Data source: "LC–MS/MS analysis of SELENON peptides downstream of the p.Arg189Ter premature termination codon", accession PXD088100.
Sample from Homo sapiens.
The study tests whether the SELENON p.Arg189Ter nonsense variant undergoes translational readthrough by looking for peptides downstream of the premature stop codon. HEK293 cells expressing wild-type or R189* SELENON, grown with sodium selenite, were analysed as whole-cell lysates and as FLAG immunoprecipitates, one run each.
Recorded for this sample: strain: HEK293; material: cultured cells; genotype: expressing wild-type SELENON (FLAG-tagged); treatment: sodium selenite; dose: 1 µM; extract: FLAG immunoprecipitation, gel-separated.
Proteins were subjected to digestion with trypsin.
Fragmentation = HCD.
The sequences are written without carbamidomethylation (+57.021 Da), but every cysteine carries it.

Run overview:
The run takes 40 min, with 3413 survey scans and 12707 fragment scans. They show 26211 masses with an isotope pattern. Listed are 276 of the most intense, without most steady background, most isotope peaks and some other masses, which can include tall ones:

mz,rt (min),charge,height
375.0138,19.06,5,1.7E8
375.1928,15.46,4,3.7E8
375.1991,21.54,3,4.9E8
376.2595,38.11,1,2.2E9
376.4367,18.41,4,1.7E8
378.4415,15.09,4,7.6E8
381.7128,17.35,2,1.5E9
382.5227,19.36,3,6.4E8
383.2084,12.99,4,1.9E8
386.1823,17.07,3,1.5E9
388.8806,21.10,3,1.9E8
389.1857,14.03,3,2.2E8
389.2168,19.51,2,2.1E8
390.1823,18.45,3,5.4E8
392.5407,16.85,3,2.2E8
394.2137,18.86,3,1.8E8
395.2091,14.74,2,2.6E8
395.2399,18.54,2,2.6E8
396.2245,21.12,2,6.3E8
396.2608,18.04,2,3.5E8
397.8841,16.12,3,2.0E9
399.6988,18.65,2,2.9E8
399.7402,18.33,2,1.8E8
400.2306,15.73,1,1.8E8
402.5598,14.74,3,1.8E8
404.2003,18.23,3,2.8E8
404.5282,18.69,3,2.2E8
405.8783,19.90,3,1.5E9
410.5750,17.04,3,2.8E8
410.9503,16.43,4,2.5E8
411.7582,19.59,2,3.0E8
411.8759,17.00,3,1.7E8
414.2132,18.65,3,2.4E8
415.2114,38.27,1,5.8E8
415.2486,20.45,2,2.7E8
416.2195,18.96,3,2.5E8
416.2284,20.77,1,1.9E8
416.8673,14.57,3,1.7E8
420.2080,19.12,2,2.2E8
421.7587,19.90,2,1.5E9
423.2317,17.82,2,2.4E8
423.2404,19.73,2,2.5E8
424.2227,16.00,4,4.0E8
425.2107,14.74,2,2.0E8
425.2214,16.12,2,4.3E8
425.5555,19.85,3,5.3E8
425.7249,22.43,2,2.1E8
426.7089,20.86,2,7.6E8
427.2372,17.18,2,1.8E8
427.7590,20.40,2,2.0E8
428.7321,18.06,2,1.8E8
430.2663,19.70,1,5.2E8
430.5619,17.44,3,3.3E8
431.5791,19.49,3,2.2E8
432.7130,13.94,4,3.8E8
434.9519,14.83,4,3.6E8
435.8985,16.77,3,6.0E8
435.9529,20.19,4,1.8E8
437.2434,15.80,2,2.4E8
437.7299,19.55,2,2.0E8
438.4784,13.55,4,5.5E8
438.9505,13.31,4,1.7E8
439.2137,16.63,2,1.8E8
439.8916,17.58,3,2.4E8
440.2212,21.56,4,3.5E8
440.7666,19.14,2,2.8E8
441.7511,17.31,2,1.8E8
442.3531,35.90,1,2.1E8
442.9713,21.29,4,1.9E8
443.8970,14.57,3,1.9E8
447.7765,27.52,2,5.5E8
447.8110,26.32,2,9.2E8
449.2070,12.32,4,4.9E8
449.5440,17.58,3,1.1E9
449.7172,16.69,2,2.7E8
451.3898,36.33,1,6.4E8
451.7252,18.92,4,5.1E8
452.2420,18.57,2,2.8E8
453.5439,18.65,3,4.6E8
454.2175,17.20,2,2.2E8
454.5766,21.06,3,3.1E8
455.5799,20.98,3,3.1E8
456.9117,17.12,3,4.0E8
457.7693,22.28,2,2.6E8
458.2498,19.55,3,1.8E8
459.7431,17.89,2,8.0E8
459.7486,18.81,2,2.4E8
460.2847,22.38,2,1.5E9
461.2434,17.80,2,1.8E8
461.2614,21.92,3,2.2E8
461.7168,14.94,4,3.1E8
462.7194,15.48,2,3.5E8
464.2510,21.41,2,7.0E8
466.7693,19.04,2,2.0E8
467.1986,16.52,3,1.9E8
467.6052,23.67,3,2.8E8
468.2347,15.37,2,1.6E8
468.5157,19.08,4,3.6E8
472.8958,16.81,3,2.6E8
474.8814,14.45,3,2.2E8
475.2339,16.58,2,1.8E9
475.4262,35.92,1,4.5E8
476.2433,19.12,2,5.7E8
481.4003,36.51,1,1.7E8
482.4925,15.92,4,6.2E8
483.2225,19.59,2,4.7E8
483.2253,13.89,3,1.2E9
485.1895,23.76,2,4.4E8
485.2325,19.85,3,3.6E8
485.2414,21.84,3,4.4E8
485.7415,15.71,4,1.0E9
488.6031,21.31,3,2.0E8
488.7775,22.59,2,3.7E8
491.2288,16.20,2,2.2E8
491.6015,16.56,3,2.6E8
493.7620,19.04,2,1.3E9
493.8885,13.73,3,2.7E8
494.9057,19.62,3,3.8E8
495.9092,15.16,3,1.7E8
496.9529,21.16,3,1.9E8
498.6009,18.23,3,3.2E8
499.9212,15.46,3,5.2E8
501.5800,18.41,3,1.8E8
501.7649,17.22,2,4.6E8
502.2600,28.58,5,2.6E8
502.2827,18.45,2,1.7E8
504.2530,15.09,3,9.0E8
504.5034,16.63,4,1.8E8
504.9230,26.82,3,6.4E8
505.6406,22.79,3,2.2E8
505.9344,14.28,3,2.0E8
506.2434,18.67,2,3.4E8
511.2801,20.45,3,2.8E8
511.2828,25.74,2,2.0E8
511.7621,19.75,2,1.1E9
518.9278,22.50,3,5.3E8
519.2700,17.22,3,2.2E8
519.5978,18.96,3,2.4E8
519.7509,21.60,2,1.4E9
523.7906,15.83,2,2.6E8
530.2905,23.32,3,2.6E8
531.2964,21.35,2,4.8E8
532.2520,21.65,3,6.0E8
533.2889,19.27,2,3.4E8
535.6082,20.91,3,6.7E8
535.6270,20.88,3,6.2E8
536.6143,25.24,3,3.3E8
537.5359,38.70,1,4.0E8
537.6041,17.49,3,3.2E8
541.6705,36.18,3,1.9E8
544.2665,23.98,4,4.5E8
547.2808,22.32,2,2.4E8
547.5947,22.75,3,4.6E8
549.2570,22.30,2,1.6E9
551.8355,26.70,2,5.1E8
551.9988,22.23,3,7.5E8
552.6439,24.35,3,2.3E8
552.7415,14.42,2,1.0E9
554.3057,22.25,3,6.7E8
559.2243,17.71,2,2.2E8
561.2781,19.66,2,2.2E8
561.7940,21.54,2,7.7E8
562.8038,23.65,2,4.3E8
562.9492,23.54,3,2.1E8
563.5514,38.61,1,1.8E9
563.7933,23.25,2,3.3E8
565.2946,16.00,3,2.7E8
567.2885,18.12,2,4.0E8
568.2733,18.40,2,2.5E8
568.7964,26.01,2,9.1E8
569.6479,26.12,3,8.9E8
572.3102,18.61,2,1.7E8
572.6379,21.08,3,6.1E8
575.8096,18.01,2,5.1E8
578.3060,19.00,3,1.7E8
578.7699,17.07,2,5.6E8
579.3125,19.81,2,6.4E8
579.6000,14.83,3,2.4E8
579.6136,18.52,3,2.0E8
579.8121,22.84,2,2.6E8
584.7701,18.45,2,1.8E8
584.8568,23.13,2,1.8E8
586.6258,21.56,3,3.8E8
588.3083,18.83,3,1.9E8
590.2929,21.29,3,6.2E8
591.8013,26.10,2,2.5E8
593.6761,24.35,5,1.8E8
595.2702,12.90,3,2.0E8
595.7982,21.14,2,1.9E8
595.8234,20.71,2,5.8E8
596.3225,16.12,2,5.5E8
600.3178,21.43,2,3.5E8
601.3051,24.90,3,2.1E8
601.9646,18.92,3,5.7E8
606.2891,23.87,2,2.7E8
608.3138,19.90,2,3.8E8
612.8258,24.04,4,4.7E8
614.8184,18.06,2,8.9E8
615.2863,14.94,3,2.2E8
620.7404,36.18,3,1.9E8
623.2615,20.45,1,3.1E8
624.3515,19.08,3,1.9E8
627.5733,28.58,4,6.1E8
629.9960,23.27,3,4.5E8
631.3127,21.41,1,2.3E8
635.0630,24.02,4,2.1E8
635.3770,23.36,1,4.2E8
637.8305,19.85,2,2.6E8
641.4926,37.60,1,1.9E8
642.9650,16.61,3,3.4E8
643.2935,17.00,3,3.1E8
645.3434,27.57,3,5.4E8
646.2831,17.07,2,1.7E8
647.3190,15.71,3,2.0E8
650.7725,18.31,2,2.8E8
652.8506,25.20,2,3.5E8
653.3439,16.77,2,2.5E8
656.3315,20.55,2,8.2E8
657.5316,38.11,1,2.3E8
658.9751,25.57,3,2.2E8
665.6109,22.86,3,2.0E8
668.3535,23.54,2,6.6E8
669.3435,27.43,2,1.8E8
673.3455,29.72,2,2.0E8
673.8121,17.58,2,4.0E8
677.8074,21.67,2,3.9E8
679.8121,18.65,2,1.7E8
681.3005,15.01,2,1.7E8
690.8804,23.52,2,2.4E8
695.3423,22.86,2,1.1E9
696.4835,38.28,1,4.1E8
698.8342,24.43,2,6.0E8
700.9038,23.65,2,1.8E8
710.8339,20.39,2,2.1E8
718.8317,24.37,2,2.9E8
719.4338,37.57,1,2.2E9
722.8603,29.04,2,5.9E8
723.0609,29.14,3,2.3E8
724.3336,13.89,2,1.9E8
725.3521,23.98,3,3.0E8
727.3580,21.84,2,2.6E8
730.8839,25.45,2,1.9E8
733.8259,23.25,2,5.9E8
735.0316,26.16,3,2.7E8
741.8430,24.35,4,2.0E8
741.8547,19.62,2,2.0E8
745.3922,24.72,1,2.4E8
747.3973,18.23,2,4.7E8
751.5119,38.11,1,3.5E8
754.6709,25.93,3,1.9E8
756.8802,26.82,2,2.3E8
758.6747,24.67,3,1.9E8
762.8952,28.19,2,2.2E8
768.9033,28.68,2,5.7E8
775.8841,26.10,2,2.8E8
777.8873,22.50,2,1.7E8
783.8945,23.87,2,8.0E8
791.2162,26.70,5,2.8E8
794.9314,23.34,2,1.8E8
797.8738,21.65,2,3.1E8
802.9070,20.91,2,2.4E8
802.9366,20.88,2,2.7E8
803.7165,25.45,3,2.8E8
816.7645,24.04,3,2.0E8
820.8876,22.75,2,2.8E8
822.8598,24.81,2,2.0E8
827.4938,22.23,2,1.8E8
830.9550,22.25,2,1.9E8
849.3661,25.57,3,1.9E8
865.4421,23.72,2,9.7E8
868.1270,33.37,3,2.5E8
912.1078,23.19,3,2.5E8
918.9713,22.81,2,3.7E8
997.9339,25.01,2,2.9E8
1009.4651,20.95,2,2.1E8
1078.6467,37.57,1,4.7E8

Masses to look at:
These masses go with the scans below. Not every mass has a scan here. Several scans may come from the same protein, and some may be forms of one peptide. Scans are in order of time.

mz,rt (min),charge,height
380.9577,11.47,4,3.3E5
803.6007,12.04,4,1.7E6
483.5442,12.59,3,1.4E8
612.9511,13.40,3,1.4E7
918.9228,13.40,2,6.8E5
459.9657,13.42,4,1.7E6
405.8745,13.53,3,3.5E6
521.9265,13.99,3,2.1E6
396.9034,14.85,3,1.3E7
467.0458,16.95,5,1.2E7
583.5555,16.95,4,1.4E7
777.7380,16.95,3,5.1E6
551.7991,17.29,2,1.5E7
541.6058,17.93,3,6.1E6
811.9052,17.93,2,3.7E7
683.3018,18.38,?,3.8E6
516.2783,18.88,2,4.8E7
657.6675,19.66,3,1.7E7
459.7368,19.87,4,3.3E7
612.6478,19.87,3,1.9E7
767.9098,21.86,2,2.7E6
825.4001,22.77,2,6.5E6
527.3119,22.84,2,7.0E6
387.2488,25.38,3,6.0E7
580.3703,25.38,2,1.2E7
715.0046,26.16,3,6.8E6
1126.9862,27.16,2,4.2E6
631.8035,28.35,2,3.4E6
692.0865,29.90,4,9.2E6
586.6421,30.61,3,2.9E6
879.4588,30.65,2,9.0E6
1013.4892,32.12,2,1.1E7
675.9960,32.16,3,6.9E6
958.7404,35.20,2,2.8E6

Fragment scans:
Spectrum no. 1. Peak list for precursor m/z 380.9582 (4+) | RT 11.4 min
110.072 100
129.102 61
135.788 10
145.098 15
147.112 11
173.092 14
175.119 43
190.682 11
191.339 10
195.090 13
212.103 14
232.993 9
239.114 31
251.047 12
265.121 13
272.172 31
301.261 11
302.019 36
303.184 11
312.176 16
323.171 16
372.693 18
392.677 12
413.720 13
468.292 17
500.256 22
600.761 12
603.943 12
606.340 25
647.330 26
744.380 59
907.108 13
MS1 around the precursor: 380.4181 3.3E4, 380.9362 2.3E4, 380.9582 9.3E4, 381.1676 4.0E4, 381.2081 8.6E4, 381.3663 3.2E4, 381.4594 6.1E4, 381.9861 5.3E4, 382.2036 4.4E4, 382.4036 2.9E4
Proposed peptides:
* ATHPNKKPFTSHR (0.99)
From: Probable E3 ubiquitin-protein ligase MID2 (MID2, Q9UJV3)
Fragment ions: 110.072: imm H | 145.098: a2 | 173.092: b2 | 175.119: y1 | 212.103: int PN | 239.114: int TH | 312.176: y2 | 372.693: y6²⁺ | 468.292: int PNKK | 500.256: y4 | 606.340: y10²⁺ | 647.330: y5 | 744.380: y6

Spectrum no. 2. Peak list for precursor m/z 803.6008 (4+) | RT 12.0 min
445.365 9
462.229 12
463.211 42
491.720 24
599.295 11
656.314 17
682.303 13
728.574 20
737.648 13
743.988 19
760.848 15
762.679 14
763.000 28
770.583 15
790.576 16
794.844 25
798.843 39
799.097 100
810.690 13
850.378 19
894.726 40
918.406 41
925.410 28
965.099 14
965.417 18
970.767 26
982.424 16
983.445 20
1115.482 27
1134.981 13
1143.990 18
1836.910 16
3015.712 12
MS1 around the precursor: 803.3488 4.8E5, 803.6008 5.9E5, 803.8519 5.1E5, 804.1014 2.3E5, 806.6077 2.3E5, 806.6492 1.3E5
Proposed peptides:
* DGQGTAGGHGSGGGQRPGGGHGSGGGQGPGDGHGSGGGK selected as M+1 (0.55)
* anything else (0.45)
From: Insulin receptor substrate 4 (IRS4, O14654), if the peptide is right
Fragment ions: 462.229: y6 | 463.211: y11²⁺ | 491.720: y12²⁺ | 599.295: y7 | 656.314: y8 | 682.303: b16-NH3²⁺ | 762.679: y28³⁺ | 798.843: parent-H2O⁴⁺ | 799.097: parent-NH3⁴⁺ | 810.690: y30³⁺ | 925.410: y11 | 965.417: b23²⁺ | 970.767: y36³⁺ | 982.424: y12 | 1134.981: b28-NH3²⁺

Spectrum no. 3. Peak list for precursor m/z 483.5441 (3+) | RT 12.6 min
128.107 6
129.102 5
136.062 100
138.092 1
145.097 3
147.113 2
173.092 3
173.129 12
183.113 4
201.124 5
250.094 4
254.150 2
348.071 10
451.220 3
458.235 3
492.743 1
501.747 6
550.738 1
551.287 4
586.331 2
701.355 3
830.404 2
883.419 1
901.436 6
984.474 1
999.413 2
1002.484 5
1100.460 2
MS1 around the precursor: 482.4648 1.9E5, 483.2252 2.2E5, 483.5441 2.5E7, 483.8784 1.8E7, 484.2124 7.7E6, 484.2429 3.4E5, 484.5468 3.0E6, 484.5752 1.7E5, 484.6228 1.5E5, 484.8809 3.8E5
Proposed peptides: not identified

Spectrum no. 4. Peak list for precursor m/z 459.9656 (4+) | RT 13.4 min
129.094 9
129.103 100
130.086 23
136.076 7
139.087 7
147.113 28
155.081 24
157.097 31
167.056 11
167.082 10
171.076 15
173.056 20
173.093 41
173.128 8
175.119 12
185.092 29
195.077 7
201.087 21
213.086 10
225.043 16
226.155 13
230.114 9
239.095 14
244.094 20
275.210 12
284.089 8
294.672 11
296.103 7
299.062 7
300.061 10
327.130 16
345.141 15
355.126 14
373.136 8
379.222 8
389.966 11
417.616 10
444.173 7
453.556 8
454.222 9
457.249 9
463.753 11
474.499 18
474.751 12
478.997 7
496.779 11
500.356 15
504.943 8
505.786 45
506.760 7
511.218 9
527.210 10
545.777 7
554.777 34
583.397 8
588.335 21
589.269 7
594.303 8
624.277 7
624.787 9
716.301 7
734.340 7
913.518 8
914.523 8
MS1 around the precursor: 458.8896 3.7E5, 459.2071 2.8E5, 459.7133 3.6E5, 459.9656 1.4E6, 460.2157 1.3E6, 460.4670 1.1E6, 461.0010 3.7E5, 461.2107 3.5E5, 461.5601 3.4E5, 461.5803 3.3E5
Proposed peptides:
* AEDGATPSPSNET[+79.9663]PKKK (0.90)
* AEDGATPSPS[+79.9663]NETPKKK (0.05)
The doubt is over which residue is modified.
From: Myristoylated alanine-rich C-kinase substrate (MARCKS, P29966)
Fragment ions, assuming the first: 129.103: y1-H2O | 130.086: y1-NH3 | 147.113: y1 | 173.093: a2 | 201.087: b2 | 230.114: int GAT | 244.094: int DGA | 275.210: y2 | 345.141: a4 | 355.126: b4-H2O | 373.136: b4 | 444.173: b5 | 454.222: y7-NH3²⁺ | 500.356: y4 | 505.786: y9-H3PO4²⁺ | 527.210: b6-H2O | 554.777: y9²⁺ | 583.397: y5-H3PO4 | 589.269: y16³⁺ | 913.518: y8-H3PO4 | 914.523: y8-H3PO4 iso1

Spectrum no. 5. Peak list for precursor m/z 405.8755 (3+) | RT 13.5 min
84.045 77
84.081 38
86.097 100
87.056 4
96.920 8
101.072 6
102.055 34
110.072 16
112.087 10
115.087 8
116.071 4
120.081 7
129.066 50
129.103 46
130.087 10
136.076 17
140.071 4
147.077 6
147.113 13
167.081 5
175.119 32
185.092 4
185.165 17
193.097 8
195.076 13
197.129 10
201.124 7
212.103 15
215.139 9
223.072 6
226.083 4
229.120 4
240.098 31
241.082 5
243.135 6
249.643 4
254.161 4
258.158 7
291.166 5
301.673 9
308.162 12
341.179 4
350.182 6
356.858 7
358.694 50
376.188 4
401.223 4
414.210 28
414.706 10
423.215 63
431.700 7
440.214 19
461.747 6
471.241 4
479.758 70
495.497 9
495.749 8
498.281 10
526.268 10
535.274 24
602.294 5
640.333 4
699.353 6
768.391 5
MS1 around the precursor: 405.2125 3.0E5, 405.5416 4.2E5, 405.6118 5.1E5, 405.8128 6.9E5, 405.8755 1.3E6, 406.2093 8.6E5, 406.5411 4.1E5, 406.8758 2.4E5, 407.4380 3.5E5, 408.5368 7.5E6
Proposed peptides:
* EQLENSPSRR (0.99)
From: Cyclin-T1 (CCNT1, O60563)
Fragment ions: 84.045: imm E-H2O | 86.097: imm L/I | 87.056: imm N | 101.072: imm Q | 102.055: a1 | 112.087: imm R-NH3 | 167.081: int SP-H2O | 175.119: y1 | 185.092: int SP | 215.139: int LE-CO | 240.098: b2-H2O | 241.082: b2-NH3 | 243.135: int LE | 249.643: y4-NH3²⁺ | 258.158: y4²⁺ | 301.673: y5²⁺ | 350.182: y6-NH3²⁺ | 358.694: y6²⁺ | 401.223: y3-NH3 | 414.210: y7-H2O²⁺ | 414.706: y7-NH3²⁺ | 423.215: y7²⁺ | 471.241: y8-NH3²⁺ | 479.758: y8²⁺ | 498.281: y4-NH3 | 535.274: y9-NH3²⁺ | 699.353: y6-NH3

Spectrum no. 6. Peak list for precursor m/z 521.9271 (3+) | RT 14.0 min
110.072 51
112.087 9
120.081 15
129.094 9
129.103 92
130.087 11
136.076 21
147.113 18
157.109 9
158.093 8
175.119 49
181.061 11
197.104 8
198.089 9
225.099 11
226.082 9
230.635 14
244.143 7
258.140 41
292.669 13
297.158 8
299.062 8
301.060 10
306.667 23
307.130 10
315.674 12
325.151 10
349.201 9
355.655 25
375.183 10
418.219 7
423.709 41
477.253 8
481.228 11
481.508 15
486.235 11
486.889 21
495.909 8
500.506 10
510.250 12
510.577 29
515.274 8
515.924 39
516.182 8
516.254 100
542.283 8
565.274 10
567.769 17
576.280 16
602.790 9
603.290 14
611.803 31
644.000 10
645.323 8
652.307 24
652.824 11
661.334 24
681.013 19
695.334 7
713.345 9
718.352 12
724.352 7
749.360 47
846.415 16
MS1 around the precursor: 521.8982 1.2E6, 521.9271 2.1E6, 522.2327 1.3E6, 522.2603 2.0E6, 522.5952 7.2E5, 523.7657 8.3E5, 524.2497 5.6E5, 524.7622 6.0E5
Proposed peptides:
* QNVAYNREEERR (0.99)
From: Receptor-interacting serine/threonine-protein kinase 1 (RIPK1, Q13546)
Fragment ions: 112.087: imm R-NH3 | 136.076: imm Y | 157.109: y1-H2O | 158.093: y1-NH3 | 175.119: y1 | 225.099: b2-H2O | 226.082: b2-NH3 | 230.635: y3²⁺ | 325.151: b3-NH3 | 423.709: b7²⁺ | 486.235: y7-NH3²⁺ | 515.924: parent-H2O³⁺ | 516.254: parent-NH3³⁺ | 567.769: y8-NH3²⁺ | 576.280: b5 | 602.790: y9-H2O²⁺ | 603.290: y9-NH3²⁺ | 611.803: y9²⁺ | 652.824: y10-NH3²⁺ | 661.334: y10²⁺ | 695.334: b11²⁺ | 718.352: y5 | 846.415: b7

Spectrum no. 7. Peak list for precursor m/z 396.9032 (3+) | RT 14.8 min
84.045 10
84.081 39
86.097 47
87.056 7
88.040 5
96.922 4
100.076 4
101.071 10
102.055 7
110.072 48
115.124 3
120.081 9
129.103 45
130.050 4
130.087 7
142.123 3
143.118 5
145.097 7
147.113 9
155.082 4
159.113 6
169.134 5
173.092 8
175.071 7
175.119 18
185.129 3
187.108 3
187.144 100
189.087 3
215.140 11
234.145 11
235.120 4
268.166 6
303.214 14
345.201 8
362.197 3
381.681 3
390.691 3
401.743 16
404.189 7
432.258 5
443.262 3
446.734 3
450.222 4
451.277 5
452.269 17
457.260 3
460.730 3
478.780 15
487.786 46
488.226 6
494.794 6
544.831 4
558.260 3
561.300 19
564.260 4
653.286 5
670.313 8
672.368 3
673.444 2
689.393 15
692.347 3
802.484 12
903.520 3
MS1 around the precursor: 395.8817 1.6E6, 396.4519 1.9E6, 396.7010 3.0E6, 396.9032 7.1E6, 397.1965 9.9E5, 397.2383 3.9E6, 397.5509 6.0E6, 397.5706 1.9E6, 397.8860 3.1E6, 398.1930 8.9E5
Proposed peptides:
* TLATLKEEKR (0.99)
From: Methionine synthase reductase (MTRR, Q9UBK8)
Fragment ions: 84.045: imm E-H2O | 84.081: imm K-NH3 | 86.097: imm L/I | 102.055: imm E | 145.097: int AT-CO | 155.082: int AT-H2O | 173.092: int AT | 175.119: y1 | 185.129: int LA | 187.144: a2 | 215.140: b2 | 268.166: b3-H2O | 303.214: y2 | 345.201: y5²⁺ | 401.743: y6²⁺ | 432.258: y3 | 443.262: y7-H2O²⁺ | 452.269: y7²⁺ | 478.780: y8-H2O²⁺ | 487.786: y8²⁺ | 561.300: y4 | 672.368: y5-NH3 | 689.393: y5 | 802.484: y6 | 903.520: y7

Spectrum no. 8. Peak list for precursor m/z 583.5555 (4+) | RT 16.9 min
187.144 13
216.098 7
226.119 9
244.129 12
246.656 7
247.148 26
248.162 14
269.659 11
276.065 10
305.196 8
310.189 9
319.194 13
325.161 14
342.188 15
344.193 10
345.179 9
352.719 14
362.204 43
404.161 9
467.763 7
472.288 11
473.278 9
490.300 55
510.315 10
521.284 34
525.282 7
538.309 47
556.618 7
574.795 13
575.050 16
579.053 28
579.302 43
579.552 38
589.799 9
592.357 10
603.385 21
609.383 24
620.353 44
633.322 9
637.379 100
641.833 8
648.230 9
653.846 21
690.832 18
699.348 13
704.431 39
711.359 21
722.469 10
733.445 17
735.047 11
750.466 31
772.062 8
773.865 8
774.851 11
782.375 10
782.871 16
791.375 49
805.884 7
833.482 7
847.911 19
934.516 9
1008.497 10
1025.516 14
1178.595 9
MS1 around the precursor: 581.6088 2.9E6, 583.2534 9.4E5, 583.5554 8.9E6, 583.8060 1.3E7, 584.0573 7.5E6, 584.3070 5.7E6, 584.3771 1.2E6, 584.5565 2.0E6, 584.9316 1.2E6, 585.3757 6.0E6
Proposed peptides:
* QGRPVVICDKEDTETIKNTK (0.99)
From: Glutamine--fructose-6-phosphate aminotransferase [isomerizing] 1 (GFPT1, Q06210)
Fragment ions: 216.098: int NT | 244.129: int DK | 248.162: y2 | 269.659: b5²⁺ | 276.065: int CD | 310.189: b6-H2O²⁺ | 319.194: b6²⁺ | 325.161: b3-NH3 | 342.188: b3 | 344.193: y3-H2O | 345.179: y3-NH3 | 352.719: y6²⁺ | 362.204: y3 | 404.161: int CDK | 467.763: y8²⁺ | 472.288: y4-H2O | 473.278: y4-NH3 | 490.300: y4 | 510.315: a5 | 521.284: b5-NH3 | 525.282: y9²⁺ | 538.309: b5 | 579.053: parent-H2O⁴⁺ | 579.302: parent-NH3⁴⁺ | 579.552: parent-NH3⁴⁺ iso1 | 589.799: y10²⁺ | 603.385: y5 | 609.383: a6 | 620.353: b6-NH3 | 633.322: b11-NH3²⁺ | 637.379: b6 | 641.833: b11²⁺ | 653.846: y11²⁺ | 690.832: b12-NH3²⁺ | 699.348: b12²⁺ | 704.431: y6 | 711.359: y12²⁺ | 722.469: a7 | 733.445: b7-NH3 | 735.047: y19³⁺ | 750.466: b7 | 782.375: y13-H2O²⁺ | 782.871: y13-NH3²⁺ | 791.375: y13²⁺ | 805.884: b14-NH3²⁺ | 833.482: y7 | 847.911: y14²⁺ | 934.516: y8 | 1008.497: b9-NH3 | 1025.516: b9 | 1178.595: y10

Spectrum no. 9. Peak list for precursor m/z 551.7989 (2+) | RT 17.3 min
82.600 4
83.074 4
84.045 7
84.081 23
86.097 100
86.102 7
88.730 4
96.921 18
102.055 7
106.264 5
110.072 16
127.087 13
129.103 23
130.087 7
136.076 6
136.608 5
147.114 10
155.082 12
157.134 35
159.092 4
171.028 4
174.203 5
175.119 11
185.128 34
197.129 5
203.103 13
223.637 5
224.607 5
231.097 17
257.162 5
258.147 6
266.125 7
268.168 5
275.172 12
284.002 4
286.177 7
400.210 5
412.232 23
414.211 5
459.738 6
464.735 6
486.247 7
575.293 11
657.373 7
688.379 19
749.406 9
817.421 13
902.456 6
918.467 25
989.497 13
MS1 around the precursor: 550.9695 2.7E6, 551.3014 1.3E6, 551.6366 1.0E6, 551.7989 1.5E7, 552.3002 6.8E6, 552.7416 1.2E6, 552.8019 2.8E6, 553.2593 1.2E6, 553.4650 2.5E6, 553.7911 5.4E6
Proposed peptides:
* LATELYHQK (0.99)
From: Glutamine--fructose-6-phosphate aminotransferase [isomerizing] 1 (GFPT1, Q06210)
Fragment ions: 84.045: imm E-H2O | 84.081: imm K-NH3 | 86.097: imm L/I | 102.055: imm E | 110.072: imm H | 129.103: y1-H2O | 130.087: y1-NH3 | 136.076: imm Y | 147.114: y1 | 157.134: a2 | 185.128: b2 | 203.103: int TE-CO | 231.097: int TE | 257.162: y2-H2O | 258.147: y2-NH3 | 266.125: int HQ | 268.168: b3-H2O | 275.172: y2 | 286.177: b3 | 400.210: y6-H2O²⁺ | 412.232: y3 | 414.211: int LYH | 459.738: y7²⁺ | 486.247: y8-H2O²⁺ | 575.293: y4 | 688.379: y5 | 817.421: y6 | 918.467: y7 | 989.497: y8

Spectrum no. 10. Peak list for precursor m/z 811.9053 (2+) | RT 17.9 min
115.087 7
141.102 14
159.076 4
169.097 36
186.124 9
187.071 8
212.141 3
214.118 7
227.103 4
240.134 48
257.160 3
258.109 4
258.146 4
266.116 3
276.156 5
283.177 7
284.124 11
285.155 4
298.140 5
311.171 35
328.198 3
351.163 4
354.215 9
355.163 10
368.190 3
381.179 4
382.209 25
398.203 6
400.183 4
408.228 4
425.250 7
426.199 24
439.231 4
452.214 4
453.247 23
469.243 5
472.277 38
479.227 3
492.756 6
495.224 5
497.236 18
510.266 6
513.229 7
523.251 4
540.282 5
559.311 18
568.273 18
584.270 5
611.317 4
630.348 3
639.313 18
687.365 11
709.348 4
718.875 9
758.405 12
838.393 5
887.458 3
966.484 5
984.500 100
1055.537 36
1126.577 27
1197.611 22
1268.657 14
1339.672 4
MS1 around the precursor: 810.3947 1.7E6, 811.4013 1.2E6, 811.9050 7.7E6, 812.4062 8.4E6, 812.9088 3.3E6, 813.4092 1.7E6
Proposed peptides:
* GEPAAAAAPEAGASPVEK (0.99)
From: Myristoylated alanine-rich C-kinase substrate (MARCKS, P29966)
Fragment ions: 141.102: int PA-CO | 159.076: a2 | 169.097: int PA | 187.071: b2 | 214.118: int AAA | 227.103: int EP | 240.134: int PAA | 258.109: int EAG | 258.146: y2-H2O | 266.116: b3-H2O | 276.156: y2 | 284.124: b3 | 285.155: int AAAA | 298.140: int EPA | 311.171: int PAAA | 355.163: b4 | 382.209: int PAAAA | 398.203: a5 | 426.199: b5 | 453.247: int PAAAAA | 469.243: a6 | 472.277: y4 | 479.227: b6-H2O | 492.756: y10²⁺ | 497.236: b6 | 513.229: int PEAGAS | 540.282: a7 | 559.311: y5 | 568.273: b7 | 611.317: a8 | 630.348: y6 | 639.313: b8 | 687.365: y7 | 718.875: y16²⁺ | 758.405: y8 | 966.484: y10-H2O | 984.500: y10 | 1055.537: y11 | 1126.577: y12 | 1197.611: y13 | 1268.657: y14

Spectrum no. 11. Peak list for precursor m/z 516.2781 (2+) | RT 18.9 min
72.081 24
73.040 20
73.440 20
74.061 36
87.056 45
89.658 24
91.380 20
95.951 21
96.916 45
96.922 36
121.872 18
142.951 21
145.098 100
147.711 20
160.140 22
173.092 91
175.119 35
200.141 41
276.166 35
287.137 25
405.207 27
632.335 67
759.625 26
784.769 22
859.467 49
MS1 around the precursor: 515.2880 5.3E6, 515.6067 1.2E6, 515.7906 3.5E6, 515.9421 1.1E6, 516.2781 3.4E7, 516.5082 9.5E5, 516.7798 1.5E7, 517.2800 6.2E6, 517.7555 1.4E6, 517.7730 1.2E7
Proposed peptides:
* TANLNLETR (0.99)
From: Cleavage and polyadenylation specificity factor subunit 3 (CPSF3, Q9UKF6)
Fragment ions: 74.061: a1 | 87.056: imm N | 145.098: a2 | 173.092: b2 | 175.119: y1 | 276.166: y2 | 287.137: b3 | 405.207: y3 | 632.335: y5 | 859.467: y7

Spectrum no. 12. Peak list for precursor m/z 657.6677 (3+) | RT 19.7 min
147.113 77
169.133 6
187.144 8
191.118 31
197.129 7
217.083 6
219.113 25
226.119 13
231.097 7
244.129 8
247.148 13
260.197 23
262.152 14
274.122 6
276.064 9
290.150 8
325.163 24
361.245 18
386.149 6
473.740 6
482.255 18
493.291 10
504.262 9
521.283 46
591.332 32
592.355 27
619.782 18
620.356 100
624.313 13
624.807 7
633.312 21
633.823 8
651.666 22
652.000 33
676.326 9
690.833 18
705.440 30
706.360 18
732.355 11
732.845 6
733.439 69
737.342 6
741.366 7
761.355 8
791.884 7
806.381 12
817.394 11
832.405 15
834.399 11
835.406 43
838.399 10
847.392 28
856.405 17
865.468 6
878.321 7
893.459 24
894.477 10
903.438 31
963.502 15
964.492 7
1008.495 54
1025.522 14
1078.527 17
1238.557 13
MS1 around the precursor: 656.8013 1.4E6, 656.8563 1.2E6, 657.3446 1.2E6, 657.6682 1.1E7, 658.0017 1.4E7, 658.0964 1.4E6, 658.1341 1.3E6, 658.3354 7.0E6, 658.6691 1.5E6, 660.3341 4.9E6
Proposed peptides:
* [-17.0265]-QGRPVVICDKEDTETIK (0.99)
From: Glutamine--fructose-6-phosphate aminotransferase [isomerizing] 1 (GFPT1, Q06210)
Fragment ions: 147.113: y1 | 169.133: int PV-CO | 197.129: int PV | 217.083: int DT | 231.097: int TE | 244.129: int DK | 260.197: y2 | 274.122: int IC | 276.064: int CD | 325.163: b3 | 361.245: y3 | 473.740: y8-NH3²⁺ | 482.255: y8²⁺ | 493.291: a5 | 504.262: b5-NH3 | 521.283: b5 | 591.332: y5 | 592.355: a6 | 619.782: y10²⁺ | 620.356: b6 | 624.313: b11-H2O²⁺ | 624.807: b11-NH3²⁺ | 633.312: b11²⁺ | 651.666: parent-H2O³⁺ | 652.000: parent-NH3³⁺ | 676.326: y11²⁺ | 690.833: b12²⁺ | 705.440: a7 | 706.360: y6 | 732.355: b13-H2O²⁺ | 732.845: b13-NH3²⁺ | 733.439: b7 | 741.366: b13²⁺ | 817.394: y7-H2O | 835.406: y7 | 847.392: b15-H2O²⁺ | 856.405: b15²⁺ | 865.468: a8 | 893.459: b8 | 963.502: y8 | 1008.495: b9 | 1078.527: y9 | 1238.557: y10

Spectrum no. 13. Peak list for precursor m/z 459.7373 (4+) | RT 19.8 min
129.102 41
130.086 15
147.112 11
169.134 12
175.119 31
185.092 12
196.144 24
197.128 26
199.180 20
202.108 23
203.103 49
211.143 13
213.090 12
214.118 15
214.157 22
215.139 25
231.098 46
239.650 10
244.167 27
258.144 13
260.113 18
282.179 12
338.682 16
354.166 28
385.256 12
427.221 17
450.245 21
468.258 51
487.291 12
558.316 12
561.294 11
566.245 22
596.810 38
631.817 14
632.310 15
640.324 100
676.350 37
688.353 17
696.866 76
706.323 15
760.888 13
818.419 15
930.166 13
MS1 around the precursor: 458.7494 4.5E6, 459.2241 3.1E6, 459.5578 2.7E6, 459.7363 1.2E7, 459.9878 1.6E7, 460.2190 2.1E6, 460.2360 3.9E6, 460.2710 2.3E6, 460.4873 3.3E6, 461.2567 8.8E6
Proposed peptides:
* GGVTEISAADKAEEFRR (0.99)
From: Xaa-Pro aminopeptidase 1 (XPNPEP1, Q9NQW7)
Fragment ions: 175.119: y1 | 214.118: b3 | 239.650: y3²⁺ | 258.144: int GVT | 427.221: y11³⁺ | 468.258: y7²⁺ | 561.294: y9²⁺ | 596.810: y10²⁺ | 631.817: y11-NH3²⁺ | 640.324: y11²⁺ | 688.353: y12-NH3²⁺ | 696.866: y12²⁺

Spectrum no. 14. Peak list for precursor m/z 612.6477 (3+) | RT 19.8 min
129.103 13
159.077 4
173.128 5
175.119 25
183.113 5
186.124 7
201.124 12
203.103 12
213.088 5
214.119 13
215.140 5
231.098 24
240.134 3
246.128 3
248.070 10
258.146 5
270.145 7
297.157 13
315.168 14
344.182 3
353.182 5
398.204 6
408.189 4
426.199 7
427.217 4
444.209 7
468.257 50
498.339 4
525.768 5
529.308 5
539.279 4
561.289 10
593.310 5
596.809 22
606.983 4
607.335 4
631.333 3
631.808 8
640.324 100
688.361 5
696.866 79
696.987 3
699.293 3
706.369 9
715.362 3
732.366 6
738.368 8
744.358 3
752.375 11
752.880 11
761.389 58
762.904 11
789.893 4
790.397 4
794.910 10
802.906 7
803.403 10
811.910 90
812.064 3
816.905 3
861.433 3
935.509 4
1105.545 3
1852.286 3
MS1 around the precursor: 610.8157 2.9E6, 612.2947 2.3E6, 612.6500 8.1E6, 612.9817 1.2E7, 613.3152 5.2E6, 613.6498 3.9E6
The same neutral mass as scan 13, in a different charge state and at about the same time. The peaks in common include that scan's b3, y1, y7²⁺, y9²⁺, y10²⁺, y11²⁺ and y12²⁺.
Proposed peptides:
* GGVTEISAADKAEEFRR (0.99)
From: Xaa-Pro aminopeptidase 1 (XPNPEP1, Q9NQW7)
Fragment ions: 159.077: int SA | 173.128: int VT-CO | 175.119: y1 | 183.113: int VT-H2O | 186.124: a3 | 201.124: int VT | 203.103: int TE-CO | 213.088: int TE-H2O | 214.119: b3 | 231.098: int TE | 240.134: int GVT-H2O | 258.146: int GVT | 297.157: b4-H2O | 315.168: b4 | 344.182: int TEI | 426.199: b5-H2O | 444.209: b5 | 468.257: y7²⁺ | 525.768: y8²⁺ | 539.279: b6-H2O | 561.289: y9²⁺ | 596.809: y10²⁺ | 607.335: y4 | 631.808: y11-NH3²⁺ | 640.324: y11²⁺ | 696.866: y12²⁺ | 715.362: b8 | 744.358: b15-H2O²⁺ | 752.375: y13-H2O²⁺ | 752.880: y13-NH3²⁺ | 761.389: y13²⁺ | 802.906: y14-H2O²⁺ | 803.403: y14-NH3²⁺ | 811.910: y14²⁺ | 935.509: y7

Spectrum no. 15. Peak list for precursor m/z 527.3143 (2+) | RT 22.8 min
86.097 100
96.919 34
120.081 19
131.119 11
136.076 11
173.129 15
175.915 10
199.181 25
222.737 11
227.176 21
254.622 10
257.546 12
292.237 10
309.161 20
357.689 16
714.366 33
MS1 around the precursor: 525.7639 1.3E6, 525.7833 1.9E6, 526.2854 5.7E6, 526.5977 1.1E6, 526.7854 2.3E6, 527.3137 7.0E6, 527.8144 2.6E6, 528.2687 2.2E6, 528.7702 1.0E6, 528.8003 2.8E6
Proposed peptides:
* LLLPHAFSR (0.90)
From: Proline-rich protein PRCC (PRCC, Q92733)
Fragment ions: 86.097: imm L/I | 120.081: imm F | 199.181: a2 | 227.176: b2 | 309.161: y5²⁺ | 357.689: y6²⁺ | 714.366: y6

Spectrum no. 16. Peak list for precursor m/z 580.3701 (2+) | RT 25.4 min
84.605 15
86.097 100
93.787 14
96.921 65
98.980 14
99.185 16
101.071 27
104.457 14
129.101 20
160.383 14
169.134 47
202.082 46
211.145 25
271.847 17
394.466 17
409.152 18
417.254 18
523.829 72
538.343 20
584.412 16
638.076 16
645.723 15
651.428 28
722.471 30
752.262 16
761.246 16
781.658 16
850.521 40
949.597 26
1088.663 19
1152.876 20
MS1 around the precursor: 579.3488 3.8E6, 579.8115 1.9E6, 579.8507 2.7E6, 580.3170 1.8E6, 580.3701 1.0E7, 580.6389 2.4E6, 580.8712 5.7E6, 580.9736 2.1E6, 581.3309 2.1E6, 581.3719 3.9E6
Proposed peptides:
* IPVQALLHLR (0.99)
From: Guanine nucleotide-binding protein-like 1 (GNL1, P36915)
Fragment ions: 86.097: imm L/I | 101.071: imm Q | 211.145: b2 | 417.254: y7-NH3²⁺ | 523.829: y9²⁺ | 538.343: y4 | 651.428: y5 | 722.471: y6 | 850.521: y7 | 949.597: y8

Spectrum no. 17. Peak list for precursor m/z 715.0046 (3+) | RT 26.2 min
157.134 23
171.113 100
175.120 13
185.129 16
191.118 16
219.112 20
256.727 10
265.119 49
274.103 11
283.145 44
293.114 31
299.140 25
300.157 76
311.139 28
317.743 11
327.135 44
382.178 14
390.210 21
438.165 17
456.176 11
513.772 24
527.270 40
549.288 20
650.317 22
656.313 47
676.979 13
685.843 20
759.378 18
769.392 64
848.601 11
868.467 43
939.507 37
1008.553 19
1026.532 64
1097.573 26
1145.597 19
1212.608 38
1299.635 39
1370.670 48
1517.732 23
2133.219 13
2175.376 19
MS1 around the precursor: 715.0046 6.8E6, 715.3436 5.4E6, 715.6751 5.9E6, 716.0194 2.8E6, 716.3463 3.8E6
Proposed peptides:
* AVEYYFASDASAVIEHTNR (0.90)
From: Glutamine--fructose-6-phosphate aminotransferase [isomerizing] 1 (GFPT1, Q06210)
Fragment ions: 171.113: b2 | 175.120: y1 | 191.118: int FA-CO | 219.112: int FA | 265.119: int EY-CO | 274.103: int ASD | 283.145: int YF-CO | 293.114: int EY | 299.140: int YY-CO | 300.157: b3 | 311.139: int YF | 327.135: int YY | 382.178: int YFA | 390.210: y3 | 438.165: int EYY-H2O | 456.176: int EYY | 513.772: y9²⁺ | 527.270: y4 | 549.288: y10²⁺ | 650.317: y12²⁺ | 656.313: y5 | 685.843: y13²⁺ | 759.378: y14²⁺ | 769.392: y6 | 868.467: y7 | 939.507: y8 | 1026.532: y9 | 1097.573: y10 | 1212.608: y11 | 1299.635: y12 | 1370.670: y13 | 1517.732: y14

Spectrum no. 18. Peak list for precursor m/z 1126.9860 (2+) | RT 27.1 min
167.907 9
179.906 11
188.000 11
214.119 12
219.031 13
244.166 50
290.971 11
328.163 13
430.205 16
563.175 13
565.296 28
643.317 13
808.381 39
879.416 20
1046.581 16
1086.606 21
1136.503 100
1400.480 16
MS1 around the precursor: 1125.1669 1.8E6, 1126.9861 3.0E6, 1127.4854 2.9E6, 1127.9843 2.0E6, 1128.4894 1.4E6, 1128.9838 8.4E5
Proposed peptides: unknown

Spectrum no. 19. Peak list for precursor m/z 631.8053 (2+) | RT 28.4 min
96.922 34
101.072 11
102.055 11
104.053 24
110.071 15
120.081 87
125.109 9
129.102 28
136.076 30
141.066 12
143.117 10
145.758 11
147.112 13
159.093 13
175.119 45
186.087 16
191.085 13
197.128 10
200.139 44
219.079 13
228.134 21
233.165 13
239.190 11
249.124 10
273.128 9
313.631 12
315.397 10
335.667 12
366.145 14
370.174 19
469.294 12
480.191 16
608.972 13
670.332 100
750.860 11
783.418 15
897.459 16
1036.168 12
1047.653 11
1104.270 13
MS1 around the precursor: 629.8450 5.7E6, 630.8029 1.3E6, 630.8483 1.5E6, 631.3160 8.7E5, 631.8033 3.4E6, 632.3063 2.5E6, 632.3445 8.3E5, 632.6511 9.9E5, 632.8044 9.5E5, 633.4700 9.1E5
Proposed peptides:
* MSFNLPWPDR (0.98)
From: TBC1 domain family member 23 (TBC1D23, Q9NUY8)
Fragment ions: 104.053: imm M | 120.081: imm F | 159.093: imm W | 175.119: y1 | 191.085: a2 | 200.139: int NL-CO | 219.079: b2 | 228.134: int NL | 335.667: y5²⁺ | 366.145: b3 | 370.174: y3-NH3 | 480.191: b4 | 670.332: y5 | 783.418: y6 | 897.459: y7

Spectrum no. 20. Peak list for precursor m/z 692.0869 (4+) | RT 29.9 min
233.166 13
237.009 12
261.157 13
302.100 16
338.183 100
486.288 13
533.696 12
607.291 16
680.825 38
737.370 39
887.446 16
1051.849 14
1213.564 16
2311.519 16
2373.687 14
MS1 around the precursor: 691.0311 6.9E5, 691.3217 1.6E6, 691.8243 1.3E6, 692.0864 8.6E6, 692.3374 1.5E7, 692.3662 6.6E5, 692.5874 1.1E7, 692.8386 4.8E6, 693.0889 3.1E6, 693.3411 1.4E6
Proposed peptides:
* FTLTQSEADADILFNFSHFKDYR (0.60)
* anything else (0.40)
From: Tubulin--tyrosine ligase-like protein 12 (TTLL12, Q14166), if the peptide is right
Fragment ions: 302.100: int DAD | 338.183: y2 | 607.291: y9²⁺ | 680.825: y10²⁺ | 737.370: y11²⁺ | 1213.564: y9

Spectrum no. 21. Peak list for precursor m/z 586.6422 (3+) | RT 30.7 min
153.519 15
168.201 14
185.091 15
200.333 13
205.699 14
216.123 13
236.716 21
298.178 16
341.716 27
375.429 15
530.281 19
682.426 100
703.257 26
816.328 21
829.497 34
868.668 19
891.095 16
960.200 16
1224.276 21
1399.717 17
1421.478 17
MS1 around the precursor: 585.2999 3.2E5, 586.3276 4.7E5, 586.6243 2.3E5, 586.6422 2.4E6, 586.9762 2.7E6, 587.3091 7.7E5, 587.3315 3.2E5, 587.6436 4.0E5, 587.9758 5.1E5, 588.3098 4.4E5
Proposed peptides:
* LCDCPGLIFPSLLPR (0.90)
From: Guanine nucleotide-binding protein-like 1 (GNL1, P36915)
Fragment ions: 185.091: int PS | 298.178: int PSL | 341.716: y6²⁺ | 682.426: y6 | 703.257: b6 | 816.328: b7 | 829.497: y7

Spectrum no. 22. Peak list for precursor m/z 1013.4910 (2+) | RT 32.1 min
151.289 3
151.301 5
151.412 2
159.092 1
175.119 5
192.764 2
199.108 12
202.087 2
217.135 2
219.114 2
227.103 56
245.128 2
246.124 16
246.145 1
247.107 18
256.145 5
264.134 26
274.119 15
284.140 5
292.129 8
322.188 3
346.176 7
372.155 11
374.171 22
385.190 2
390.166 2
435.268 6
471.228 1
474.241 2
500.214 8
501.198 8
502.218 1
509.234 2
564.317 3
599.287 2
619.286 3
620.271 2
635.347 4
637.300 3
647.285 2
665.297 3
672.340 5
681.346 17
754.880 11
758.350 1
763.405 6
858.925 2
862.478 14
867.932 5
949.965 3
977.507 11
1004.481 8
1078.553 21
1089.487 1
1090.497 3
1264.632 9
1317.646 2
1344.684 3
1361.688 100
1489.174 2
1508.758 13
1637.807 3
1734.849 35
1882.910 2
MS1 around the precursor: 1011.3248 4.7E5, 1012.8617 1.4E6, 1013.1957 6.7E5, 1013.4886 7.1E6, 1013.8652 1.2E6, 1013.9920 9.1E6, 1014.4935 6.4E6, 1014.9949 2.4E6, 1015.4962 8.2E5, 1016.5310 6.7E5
Proposed peptides:
* QYPEFPWTDVQAEIFR (0.99)
From: Tubulin--tyrosine ligase-like protein 12 (TTLL12, Q14166)
Fragment ions: 159.092: imm W | 175.119: y1 | 199.108: int PE-CO | 217.135: int FP-CO | 227.103: int PE | 245.128: int FP | 256.145: int PW-CO | 264.134: a2 | 274.119: b2-H2O | 284.140: int PW | 292.129: b2 | 322.188: y2 | 372.155: b3-NH3 | 374.171: int PEF | 385.190: int PWT | 390.166: int YPE | 435.268: y3 | 500.214: b4-H2O | 501.198: b4-NH3 | 564.317: y4 | 599.287: int PWTDV | 635.347: y5 | 637.300: a5 | 647.285: b5-H2O | 665.297: b5 | 672.340: y11-H2O²⁺ | 681.346: y11²⁺ | 754.880: y12²⁺ | 758.350: int PEFPWT | 763.405: y6 | 858.925: y14-H2O²⁺ | 862.478: y7 | 867.932: y14²⁺ | 977.507: y8 | 1004.481: parent-H2O²⁺ | 1078.553: y9 | 1264.632: y10 | 1361.688: y11 | 1508.758: y12 | 1637.807: y13 | 1734.849: y14

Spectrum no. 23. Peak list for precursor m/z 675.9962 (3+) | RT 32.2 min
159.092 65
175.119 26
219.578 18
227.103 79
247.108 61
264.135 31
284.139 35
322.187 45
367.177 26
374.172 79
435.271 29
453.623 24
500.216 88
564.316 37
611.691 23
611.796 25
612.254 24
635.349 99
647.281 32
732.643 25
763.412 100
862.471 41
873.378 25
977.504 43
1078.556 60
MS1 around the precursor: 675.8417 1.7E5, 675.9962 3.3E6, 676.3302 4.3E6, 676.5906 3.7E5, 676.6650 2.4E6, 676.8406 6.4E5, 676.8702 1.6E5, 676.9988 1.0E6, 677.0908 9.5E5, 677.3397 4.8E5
Same neutral mass as scan 22, in a different charge state and at about the same time. Shared peaks include scan 22's y2, y3, y4, y5, y6, y7, y8 and y9.
Proposed peptides:
* QYPEFPWTDVQAEIFR (0.99)
From: Tubulin--tyrosine ligase-like protein 12 (TTLL12, Q14166)
Fragment ions: 159.092: imm W | 175.119: y1 | 227.103: int PE | 264.135: a2 | 284.139: int PW | 322.187: y2 | 374.172: int PEF | 435.271: y3 | 500.216: b4-H2O | 564.316: y4 | 635.349: y5 | 647.281: b5-H2O | 763.412: y6 | 862.471: y7 | 977.504: y8 | 1078.556: y9

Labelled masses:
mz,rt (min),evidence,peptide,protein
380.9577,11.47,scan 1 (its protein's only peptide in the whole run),ATHPNKKPFTSHR,MID2 (rests on one peptide)
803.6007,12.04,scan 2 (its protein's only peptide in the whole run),DGQGTAGGHGSGGGQRPGGGHGSGGGQGPGDGHGSGGGK selected as M+1 (uncertain),"IRS4, if the peptide is right (rests on one peptide)"
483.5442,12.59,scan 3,unknown,-
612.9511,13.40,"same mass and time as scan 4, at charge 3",AEDGATPSPSNET[+79.9663]PKKK (site uncertain),MARCKS
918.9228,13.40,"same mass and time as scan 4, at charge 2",AEDGATPSPSNET[+79.9663]PKKK (site uncertain),MARCKS
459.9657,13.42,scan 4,AEDGATPSPSNET[+79.9663]PKKK (site uncertain),MARCKS
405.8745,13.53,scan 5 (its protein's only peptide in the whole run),EQLENSPSRR,CCNT1 (rests on one peptide)
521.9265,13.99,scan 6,QNVAYNREEERR,RIPK1
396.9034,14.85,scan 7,TLATLKEEKR,MTRR
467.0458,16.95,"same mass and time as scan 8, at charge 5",QGRPVVICDKEDTETIKNTK,GFPT1
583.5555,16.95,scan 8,QGRPVVICDKEDTETIKNTK,GFPT1
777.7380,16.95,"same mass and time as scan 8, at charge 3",QGRPVVICDKEDTETIKNTK,GFPT1
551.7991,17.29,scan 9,LATELYHQK,GFPT1
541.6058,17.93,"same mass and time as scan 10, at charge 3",GEPAAAAAPEAGASPVEK,MARCKS
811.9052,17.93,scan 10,GEPAAAAAPEAGASPVEK,MARCKS
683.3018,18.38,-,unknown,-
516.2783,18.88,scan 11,TANLNLETR,CPSF3
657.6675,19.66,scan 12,[-17.0265]-QGRPVVICDKEDTETIK,GFPT1
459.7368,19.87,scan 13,GGVTEISAADKAEEFRR,XPNPEP1
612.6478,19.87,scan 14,GGVTEISAADKAEEFRR,XPNPEP1
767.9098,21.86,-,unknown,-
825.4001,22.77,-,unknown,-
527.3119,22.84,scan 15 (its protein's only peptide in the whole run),LLLPHAFSR,PRCC (rests on one peptide)
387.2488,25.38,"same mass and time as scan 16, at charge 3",IPVQALLHLR,GNL1
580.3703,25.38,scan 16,IPVQALLHLR,GNL1
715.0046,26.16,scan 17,AVEYYFASDASAVIEHTNR,GFPT1
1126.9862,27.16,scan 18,unknown,-
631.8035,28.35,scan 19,MSFNLPWPDR,TBC1D23
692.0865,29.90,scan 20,FTLTQSEADADILFNFSHFKDYR (uncertain),"TTLL12, if the peptide is right"
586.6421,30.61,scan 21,LCDCPGLIFPSLLPR,GNL1
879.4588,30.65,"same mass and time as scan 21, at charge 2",LCDCPGLIFPSLLPR,GNL1
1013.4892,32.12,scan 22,QYPEFPWTDVQAEIFR,TTLL12
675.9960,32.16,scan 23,QYPEFPWTDVQAEIFR,TTLL12
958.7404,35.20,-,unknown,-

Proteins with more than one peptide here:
- Scans 4 and 10: 2 peptides of Myristoylated alanine-rich C-kinase substrate (MARCKS, P29966). These scans cover residues 88-105 and 138-154 of its 332 residues.
- Scans 8, 9, 12 and 17: 4 peptides of Glutamine--fructose-6-phosphate aminotransferase [isomerizing] 1 (GFPT1, Q06210). These scans cover residues 272-290, 548-556 and 631-650 of its 699 residues.
- Scans 16 and 21: 2 peptides of Guanine nucleotide-binding protein-like 1 (GNL1, P36915). These scans cover residues 409-423 and 451-460 of its 607 residues.